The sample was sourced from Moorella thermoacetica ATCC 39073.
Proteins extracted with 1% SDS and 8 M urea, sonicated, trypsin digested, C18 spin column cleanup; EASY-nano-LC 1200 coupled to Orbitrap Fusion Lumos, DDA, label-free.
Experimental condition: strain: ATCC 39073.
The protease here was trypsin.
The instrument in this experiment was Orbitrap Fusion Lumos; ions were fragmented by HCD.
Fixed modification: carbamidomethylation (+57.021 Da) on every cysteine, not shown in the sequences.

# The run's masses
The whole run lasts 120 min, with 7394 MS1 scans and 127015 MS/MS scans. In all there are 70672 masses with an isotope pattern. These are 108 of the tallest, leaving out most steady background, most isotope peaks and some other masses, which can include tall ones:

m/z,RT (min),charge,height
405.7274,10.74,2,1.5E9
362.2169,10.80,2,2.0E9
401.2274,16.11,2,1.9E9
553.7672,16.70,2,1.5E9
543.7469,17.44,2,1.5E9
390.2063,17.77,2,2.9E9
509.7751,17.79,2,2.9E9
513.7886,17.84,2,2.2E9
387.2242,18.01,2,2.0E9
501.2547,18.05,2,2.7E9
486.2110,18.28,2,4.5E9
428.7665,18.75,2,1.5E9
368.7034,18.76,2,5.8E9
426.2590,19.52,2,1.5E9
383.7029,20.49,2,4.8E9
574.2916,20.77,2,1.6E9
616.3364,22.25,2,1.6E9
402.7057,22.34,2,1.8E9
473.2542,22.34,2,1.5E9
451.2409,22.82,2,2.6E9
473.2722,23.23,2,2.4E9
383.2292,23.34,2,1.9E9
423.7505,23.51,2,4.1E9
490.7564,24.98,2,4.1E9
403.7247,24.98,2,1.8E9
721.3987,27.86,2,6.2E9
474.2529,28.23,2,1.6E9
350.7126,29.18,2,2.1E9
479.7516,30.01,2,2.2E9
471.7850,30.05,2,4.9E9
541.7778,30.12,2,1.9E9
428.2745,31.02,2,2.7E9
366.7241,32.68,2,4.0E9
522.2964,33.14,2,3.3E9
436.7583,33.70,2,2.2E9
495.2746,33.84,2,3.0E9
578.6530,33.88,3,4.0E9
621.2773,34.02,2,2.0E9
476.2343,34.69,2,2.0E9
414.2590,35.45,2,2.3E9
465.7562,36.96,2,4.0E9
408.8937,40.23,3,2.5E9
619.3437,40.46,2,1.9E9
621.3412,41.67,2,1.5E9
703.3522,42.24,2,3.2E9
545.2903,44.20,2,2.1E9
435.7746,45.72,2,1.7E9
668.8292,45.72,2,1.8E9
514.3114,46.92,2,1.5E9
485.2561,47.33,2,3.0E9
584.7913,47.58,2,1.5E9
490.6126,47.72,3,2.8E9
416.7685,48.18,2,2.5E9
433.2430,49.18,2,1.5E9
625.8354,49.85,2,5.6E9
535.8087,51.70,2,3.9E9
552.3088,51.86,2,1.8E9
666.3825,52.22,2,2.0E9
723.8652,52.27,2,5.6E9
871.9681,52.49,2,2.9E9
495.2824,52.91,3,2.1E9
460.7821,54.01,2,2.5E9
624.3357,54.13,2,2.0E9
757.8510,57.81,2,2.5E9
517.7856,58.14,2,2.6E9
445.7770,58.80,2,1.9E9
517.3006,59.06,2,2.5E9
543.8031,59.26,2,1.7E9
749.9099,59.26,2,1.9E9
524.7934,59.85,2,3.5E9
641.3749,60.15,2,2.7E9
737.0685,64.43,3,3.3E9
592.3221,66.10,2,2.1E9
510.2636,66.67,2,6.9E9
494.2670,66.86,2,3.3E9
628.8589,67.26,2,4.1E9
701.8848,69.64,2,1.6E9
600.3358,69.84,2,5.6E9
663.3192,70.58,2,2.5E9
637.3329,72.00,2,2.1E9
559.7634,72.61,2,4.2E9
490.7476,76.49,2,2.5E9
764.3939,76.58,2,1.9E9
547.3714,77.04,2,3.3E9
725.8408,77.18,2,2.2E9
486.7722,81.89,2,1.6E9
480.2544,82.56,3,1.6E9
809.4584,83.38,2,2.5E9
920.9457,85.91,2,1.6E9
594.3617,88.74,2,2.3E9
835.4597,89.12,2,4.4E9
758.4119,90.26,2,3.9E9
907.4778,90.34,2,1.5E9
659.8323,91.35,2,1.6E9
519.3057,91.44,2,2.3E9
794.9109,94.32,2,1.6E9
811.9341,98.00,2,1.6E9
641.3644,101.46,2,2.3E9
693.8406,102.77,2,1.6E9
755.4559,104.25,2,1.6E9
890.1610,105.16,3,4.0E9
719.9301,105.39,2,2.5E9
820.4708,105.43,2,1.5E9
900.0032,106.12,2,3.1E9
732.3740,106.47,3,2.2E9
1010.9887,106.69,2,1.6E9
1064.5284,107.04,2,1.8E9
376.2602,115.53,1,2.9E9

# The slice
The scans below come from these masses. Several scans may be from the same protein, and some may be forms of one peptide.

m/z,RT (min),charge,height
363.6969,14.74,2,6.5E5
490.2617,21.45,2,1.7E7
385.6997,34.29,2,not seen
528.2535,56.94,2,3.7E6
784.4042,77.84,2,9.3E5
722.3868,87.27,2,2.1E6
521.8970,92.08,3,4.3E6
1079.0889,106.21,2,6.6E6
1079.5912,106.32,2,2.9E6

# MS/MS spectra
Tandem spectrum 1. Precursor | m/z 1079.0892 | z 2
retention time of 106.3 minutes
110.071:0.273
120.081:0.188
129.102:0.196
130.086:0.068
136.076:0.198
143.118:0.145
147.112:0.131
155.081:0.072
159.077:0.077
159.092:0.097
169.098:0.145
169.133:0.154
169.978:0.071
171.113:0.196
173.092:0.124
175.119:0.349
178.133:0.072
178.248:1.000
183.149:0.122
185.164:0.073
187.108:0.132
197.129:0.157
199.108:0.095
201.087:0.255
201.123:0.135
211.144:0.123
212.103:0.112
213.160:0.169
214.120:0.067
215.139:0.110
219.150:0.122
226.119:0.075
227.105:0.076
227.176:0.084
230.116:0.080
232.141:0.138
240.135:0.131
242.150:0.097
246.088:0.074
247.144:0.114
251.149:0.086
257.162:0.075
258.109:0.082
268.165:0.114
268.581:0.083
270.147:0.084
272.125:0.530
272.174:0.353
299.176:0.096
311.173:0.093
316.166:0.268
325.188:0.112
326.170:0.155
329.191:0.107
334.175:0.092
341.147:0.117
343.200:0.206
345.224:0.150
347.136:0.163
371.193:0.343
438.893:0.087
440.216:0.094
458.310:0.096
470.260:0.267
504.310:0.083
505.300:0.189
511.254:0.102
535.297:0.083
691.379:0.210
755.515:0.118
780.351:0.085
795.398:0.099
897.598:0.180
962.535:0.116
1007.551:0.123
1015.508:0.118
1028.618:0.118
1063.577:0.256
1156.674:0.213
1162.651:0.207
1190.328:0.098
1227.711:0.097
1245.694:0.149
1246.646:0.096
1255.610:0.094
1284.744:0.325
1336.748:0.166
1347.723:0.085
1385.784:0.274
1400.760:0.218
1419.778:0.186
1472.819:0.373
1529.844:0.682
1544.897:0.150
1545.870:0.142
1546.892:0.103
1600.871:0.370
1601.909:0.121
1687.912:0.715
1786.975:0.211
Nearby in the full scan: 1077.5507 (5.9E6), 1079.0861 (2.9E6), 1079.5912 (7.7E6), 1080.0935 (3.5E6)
What each peak is: 173.092 -> a2 | 175.119 -> y1 | 201.087 -> b2 | 214.120 -> internal AAA | 232.141 -> y2 | 272.125 -> b3 | 343.200 -> a4 | 345.224 -> y3 | 371.193 -> b4 | 458.310 -> y4 | 470.260 -> b5 | 755.515 -> y7 | 897.598 -> y9 | 1028.618 -> y10 | 1156.674 -> y11 | 1227.711 -> y12 | 1284.744 -> y13 | 1385.784 -> y14 | 1472.819 -> y15 | 1529.844 -> y16 | 1600.871 -> y17 | 1687.912 -> y18 | 1786.975 -> y19
Candidates, best first: {"AEAVVSAGSTGAQMAAALLILGR": "99%"}

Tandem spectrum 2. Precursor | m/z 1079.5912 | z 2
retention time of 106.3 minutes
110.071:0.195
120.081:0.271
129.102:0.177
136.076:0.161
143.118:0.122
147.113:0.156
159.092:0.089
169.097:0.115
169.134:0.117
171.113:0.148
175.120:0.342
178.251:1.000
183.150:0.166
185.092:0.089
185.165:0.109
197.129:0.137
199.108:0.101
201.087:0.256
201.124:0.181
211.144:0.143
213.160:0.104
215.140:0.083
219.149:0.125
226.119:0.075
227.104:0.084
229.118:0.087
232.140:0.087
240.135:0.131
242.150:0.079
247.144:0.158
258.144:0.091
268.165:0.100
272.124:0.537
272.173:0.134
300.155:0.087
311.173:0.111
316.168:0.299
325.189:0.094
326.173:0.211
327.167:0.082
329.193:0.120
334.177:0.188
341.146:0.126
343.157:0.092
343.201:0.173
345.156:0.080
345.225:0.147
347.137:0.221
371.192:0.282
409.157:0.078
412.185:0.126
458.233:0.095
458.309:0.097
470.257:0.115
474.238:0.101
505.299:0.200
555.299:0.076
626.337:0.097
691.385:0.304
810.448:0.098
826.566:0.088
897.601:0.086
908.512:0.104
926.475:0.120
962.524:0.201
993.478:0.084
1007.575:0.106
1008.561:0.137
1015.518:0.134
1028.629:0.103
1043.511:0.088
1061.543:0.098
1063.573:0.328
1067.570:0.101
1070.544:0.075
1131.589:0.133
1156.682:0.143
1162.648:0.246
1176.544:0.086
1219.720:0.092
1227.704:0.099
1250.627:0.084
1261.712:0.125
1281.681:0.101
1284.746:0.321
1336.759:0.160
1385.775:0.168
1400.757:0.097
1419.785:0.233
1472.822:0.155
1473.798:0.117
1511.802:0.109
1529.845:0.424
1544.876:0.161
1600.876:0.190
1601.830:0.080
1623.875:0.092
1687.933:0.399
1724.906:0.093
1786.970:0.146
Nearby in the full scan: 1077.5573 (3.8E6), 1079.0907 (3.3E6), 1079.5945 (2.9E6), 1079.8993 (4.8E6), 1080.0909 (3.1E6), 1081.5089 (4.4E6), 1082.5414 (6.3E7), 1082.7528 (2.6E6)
What each peak is: 175.120 -> y1 | 201.087 -> b2 | 232.140 -> y2 | 240.135 -> internal VSA-H2O | 258.144 -> internal VSA | 272.124 -> b3 | 300.155 -> internal EAV | 345.156 -> internal MAAA | 345.225 -> y3 | 371.192 -> b4 | 458.309 -> y4 | 470.257 -> b5 | 826.566 -> y8 | 897.601 -> y9 | 1028.629 -> y10 | 1156.682 -> y11 | 1227.704 -> y12 | 1284.746 -> y13 | 1385.775 -> y14 | 1472.822 -> y15 | 1529.845 -> y16 | 1600.876 -> y17 | 1687.933 -> y18 | 1786.970 -> y19
Candidates, best first: {"AEAVVSAGSTGAQMAAALLILGR at M+1": "99%"}

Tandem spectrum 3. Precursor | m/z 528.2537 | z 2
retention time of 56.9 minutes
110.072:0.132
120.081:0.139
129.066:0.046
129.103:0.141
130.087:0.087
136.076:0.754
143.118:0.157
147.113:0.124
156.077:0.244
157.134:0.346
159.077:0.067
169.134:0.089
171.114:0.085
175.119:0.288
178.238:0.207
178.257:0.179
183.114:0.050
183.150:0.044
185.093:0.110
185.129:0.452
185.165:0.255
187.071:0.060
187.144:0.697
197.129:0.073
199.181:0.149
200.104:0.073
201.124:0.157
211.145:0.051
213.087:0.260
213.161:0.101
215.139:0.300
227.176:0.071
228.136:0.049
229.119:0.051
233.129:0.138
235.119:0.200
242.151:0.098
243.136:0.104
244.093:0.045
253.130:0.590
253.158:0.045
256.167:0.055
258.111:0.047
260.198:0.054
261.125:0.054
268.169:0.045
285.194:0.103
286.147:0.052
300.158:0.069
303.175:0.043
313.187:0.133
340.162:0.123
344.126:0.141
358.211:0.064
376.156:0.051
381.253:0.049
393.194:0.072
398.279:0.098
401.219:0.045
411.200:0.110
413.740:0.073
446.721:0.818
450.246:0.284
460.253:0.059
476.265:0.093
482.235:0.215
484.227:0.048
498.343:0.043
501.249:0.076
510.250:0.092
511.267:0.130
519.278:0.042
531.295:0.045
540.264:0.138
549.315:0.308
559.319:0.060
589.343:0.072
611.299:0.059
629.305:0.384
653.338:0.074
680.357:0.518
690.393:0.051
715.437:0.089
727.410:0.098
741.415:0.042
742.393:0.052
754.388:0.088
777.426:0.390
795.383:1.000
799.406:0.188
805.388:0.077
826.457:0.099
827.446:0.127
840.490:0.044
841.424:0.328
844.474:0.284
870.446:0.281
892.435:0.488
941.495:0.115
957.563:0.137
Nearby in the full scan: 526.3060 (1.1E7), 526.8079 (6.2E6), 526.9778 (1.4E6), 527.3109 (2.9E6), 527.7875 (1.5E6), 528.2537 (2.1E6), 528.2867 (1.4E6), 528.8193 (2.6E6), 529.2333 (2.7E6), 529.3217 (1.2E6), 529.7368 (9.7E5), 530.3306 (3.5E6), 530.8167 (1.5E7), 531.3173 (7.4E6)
What each peak is: 120.081 -> F immonium | 136.076 -> Y immonium | 175.119 -> y1 | 233.129 -> a2 | 261.125 -> b2 | 303.175 -> y2 | 344.126 -> internal PDM | 376.156 -> b3 | 446.721 -> y7++ | 450.246 -> y3 | 549.315 -> y4 | 680.357 -> y5 | 795.383 -> y6 | 892.435 -> y7
Candidates, best first: {"YPDMVFQR": "99%"}

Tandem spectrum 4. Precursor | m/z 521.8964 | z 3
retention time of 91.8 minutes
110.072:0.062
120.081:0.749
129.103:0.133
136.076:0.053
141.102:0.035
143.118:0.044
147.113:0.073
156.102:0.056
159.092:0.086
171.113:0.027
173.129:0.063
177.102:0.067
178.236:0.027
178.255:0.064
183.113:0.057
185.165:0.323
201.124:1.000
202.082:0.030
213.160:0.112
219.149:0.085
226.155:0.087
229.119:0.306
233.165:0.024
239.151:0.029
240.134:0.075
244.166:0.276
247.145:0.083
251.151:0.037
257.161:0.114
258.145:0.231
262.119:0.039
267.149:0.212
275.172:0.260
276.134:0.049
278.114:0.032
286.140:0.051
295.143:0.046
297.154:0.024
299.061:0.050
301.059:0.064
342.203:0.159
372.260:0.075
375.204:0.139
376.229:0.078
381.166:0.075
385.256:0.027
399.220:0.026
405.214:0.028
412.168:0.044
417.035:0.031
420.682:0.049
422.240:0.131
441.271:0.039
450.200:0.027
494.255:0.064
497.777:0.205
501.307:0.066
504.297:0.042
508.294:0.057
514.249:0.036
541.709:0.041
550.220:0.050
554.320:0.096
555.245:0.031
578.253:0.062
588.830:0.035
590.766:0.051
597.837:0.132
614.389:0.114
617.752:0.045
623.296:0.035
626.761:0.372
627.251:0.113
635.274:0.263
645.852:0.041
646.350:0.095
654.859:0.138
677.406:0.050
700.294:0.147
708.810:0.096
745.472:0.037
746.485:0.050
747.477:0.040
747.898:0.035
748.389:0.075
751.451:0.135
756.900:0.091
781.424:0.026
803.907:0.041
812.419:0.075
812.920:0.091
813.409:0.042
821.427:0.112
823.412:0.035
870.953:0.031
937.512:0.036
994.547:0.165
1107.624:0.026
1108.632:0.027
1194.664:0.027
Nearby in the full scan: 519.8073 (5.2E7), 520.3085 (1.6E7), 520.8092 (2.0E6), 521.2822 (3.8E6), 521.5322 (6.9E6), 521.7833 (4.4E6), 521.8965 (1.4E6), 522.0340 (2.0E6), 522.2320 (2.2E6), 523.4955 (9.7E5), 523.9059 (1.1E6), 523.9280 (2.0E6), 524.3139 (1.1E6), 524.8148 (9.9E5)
What each peak is: no ion series assigned
Candidates, best first: no confident match
Seems to contain ions of: DIIVEGFNSLGWHLEKPK (4+, m/z 521.28): 147.113 -> y1 | 229.119 -> b2 | 244.166 -> y2 | 342.203 -> b3 | 372.260 -> y3 | 441.271 -> b4 | 501.307 -> y4 | 614.389 -> y5 | 751.451 -> y6 | 994.547 -> y8 | 1107.624 -> y9 | 1194.664 -> y10

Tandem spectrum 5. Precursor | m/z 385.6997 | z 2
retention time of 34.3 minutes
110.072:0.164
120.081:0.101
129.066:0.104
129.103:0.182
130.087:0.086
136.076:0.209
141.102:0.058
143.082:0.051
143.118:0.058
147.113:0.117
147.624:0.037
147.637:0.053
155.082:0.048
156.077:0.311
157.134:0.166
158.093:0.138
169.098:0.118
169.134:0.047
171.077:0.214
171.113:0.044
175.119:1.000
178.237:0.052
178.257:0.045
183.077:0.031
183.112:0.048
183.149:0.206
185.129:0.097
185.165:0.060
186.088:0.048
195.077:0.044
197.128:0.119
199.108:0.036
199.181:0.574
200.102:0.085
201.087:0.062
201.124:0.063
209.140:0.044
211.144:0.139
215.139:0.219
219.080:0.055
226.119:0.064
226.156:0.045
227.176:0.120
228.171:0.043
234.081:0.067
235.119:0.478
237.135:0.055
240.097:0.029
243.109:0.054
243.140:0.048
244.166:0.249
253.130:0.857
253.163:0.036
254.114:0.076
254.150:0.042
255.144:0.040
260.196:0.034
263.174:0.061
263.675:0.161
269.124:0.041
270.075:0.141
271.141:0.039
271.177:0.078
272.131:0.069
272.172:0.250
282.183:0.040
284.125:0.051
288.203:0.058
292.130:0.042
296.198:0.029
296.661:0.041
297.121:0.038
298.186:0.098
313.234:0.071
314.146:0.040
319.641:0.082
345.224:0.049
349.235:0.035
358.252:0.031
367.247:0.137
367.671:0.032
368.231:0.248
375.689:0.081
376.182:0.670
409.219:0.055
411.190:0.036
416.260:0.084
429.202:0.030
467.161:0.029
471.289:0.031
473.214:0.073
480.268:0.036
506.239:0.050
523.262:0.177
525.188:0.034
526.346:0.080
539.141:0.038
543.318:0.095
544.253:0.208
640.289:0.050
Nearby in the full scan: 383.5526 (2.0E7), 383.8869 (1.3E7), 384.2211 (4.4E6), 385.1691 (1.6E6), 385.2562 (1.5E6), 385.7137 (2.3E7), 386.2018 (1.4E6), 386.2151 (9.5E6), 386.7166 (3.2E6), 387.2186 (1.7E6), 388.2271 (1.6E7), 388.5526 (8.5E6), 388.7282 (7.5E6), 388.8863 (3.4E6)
What each peak is: no ion series assigned
Candidates, best first: unknown

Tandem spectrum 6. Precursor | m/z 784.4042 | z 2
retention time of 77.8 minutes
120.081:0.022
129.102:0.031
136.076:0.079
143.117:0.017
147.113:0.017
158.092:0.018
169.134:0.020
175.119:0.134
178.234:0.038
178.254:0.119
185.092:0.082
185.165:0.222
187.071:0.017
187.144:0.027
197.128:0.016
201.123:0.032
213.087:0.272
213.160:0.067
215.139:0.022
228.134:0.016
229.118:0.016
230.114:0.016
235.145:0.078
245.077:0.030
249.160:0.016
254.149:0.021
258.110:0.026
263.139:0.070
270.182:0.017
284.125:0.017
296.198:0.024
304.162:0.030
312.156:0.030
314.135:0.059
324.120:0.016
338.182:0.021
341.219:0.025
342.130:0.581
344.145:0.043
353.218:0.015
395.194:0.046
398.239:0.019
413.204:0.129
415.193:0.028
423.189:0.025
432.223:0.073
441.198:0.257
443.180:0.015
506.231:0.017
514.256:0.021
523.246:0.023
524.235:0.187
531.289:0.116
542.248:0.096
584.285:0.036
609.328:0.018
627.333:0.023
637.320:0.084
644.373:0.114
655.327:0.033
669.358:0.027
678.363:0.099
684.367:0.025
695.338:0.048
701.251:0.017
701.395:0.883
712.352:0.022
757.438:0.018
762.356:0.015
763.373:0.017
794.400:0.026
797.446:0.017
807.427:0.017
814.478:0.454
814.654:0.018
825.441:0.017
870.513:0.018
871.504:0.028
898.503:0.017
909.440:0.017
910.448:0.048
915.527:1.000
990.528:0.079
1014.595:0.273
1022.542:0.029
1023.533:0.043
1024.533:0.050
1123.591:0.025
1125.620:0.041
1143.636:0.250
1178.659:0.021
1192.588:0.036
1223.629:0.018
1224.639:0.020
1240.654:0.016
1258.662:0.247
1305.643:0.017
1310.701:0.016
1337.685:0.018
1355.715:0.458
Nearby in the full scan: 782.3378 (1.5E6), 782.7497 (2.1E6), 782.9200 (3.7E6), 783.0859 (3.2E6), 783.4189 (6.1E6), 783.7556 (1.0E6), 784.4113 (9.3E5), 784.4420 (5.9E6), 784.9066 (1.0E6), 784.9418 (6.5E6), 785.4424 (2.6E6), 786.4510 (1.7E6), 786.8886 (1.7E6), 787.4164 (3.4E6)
What each peak is: 120.081 -> F immonium | 129.102 -> y1-H2O | 136.076 -> Y immonium | 147.113 -> y1 | 235.145 -> a2 | 263.139 -> b2 | 506.231 -> y4-NH3 | 523.246 -> y4 | 695.338 -> y6 | 794.400 -> y7 | 990.528 -> y9 | 1192.588 -> y11 | 1305.643 -> y12
Candidates, best first: {"VYISDPVVTAFNDK": "90%"}
Probably mixed in: LVPDEVTIGLVQER (2+, m/z 784.44): 175.119 -> y1 | 213.160 -> b2 | 304.162 -> y2 | 432.223 -> y3 | 531.289 -> y4 | 644.373 -> y5 | 701.395 -> y6 | 814.478 -> y7 | 915.527 -> y8 | 1014.595 -> y9 | 1143.636 -> y10 | 1258.662 -> y11 | 1355.715 -> y12

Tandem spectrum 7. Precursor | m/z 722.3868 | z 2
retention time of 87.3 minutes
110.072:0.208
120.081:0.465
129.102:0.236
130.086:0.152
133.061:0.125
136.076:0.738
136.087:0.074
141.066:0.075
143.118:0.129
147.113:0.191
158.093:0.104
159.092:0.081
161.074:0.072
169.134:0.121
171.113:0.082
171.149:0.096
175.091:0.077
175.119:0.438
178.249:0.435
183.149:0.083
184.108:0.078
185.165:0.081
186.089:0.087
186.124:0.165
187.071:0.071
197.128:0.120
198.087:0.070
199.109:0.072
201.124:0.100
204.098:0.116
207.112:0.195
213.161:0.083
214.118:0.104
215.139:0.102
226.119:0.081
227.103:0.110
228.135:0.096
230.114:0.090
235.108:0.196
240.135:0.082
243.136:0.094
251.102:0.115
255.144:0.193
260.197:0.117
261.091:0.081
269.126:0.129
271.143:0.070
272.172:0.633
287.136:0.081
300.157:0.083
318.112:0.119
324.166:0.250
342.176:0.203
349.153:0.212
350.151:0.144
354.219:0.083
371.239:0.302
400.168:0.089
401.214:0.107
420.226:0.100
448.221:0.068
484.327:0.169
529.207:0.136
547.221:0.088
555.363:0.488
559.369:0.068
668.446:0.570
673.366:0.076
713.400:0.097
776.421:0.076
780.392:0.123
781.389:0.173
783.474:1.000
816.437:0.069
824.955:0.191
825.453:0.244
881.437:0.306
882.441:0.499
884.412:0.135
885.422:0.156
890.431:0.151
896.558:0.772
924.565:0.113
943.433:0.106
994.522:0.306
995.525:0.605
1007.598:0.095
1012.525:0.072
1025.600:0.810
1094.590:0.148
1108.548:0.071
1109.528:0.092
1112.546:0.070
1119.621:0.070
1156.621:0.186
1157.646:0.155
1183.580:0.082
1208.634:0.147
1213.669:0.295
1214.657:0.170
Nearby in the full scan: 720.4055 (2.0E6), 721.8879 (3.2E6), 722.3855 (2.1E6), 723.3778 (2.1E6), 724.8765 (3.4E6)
What each peak is: no ion series assigned
Candidates, best first: unidentified
Seems to contain ions of: AGTGMEIDIALVPR (2+, m/z 721.89): 175.119 -> y1 | 230.114 -> b3 | 272.172 -> y2 | 287.136 -> b4 | 371.239 -> y3 | 484.327 -> y4 | 547.221 -> b6 | 555.363 -> y5 | 668.446 -> y6 | 783.474 -> y7 | 896.558 -> y8 | 1025.600 -> y9 | 1213.669 -> y11

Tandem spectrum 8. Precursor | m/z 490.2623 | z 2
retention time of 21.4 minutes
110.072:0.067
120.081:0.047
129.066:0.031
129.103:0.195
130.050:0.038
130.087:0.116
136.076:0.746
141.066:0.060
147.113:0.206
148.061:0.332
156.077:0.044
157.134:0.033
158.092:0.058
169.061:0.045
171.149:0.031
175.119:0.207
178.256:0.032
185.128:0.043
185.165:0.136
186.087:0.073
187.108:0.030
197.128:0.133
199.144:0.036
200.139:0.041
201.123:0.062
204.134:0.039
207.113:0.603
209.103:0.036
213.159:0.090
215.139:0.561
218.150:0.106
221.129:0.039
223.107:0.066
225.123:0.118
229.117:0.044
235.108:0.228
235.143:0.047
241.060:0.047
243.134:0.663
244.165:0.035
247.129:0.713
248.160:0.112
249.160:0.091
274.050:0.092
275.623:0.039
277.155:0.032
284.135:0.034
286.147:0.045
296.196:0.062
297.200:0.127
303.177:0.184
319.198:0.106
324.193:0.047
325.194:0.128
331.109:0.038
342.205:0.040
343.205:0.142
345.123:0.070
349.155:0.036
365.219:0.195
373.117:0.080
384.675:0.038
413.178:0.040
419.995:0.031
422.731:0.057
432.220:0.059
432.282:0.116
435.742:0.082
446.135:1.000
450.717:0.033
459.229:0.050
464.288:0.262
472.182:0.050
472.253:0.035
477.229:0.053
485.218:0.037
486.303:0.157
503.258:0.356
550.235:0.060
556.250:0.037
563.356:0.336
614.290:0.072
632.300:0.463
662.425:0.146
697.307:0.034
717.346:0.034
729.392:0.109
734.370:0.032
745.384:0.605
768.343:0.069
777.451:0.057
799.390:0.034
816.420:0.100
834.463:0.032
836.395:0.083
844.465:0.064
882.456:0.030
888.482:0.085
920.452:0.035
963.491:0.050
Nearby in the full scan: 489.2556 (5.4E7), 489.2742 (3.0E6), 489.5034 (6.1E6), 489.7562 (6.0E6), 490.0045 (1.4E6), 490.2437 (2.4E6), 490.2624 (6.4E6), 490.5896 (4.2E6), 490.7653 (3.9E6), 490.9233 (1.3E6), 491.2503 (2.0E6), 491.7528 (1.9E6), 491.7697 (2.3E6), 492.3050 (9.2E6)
What each peak is: no ion series assigned
Candidates, best first: not identified

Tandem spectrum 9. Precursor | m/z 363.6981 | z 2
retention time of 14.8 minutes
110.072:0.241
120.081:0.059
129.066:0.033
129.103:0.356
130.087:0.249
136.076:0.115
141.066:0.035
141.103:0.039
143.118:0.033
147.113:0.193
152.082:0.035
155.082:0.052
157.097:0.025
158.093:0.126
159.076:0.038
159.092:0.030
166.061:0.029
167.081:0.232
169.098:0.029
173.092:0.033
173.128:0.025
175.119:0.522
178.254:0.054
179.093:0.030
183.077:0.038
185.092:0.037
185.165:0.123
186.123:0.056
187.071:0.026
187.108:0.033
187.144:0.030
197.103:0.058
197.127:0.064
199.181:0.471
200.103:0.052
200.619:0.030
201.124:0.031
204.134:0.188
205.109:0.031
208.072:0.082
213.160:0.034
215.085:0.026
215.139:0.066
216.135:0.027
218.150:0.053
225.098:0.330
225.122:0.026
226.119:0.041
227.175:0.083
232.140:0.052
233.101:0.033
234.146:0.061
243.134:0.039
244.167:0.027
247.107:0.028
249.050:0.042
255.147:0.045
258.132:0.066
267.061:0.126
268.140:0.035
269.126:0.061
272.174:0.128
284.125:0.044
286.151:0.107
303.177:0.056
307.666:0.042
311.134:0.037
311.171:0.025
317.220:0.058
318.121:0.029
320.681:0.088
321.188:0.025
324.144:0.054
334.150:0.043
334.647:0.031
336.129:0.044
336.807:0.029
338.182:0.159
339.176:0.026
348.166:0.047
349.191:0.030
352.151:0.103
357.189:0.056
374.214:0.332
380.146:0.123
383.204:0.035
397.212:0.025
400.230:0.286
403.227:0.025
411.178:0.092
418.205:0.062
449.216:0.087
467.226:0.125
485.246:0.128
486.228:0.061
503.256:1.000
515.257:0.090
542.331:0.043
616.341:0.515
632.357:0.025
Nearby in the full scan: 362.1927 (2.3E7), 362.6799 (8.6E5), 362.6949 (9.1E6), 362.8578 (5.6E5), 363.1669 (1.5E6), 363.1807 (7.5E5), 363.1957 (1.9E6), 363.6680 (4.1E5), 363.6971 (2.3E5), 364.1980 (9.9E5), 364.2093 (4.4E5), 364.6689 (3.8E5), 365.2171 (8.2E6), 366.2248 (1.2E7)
What each peak is: no ion series assigned
Candidates, best first: none found

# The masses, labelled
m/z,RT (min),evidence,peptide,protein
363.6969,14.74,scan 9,unassigned,-
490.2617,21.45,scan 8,unassigned,-
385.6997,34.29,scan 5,unassigned,-
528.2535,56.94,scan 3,YPDMVFQR,FAD dependent oxidoreductase (Q2RG37)
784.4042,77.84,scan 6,VYISDPVVTAFNDK,FAD dependent oxidoreductase (Q2RG37)
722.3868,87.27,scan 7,unassigned,-
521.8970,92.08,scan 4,unassigned,-
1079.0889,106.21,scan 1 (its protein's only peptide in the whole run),AEAVVSAGSTGAQMAAALLILGR,plsX (rests on one peptide)
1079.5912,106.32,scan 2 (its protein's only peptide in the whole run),AEAVVSAGSTGAQMAAALLILGR at M+1,plsX (rests on one peptide)

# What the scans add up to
- Scans 3 and 6: 2 peptides of FAD dependent oxidoreductase (Moth_2315, Q2RG37). These scans cover residues 244-251 and 264-277 of its 566 residues.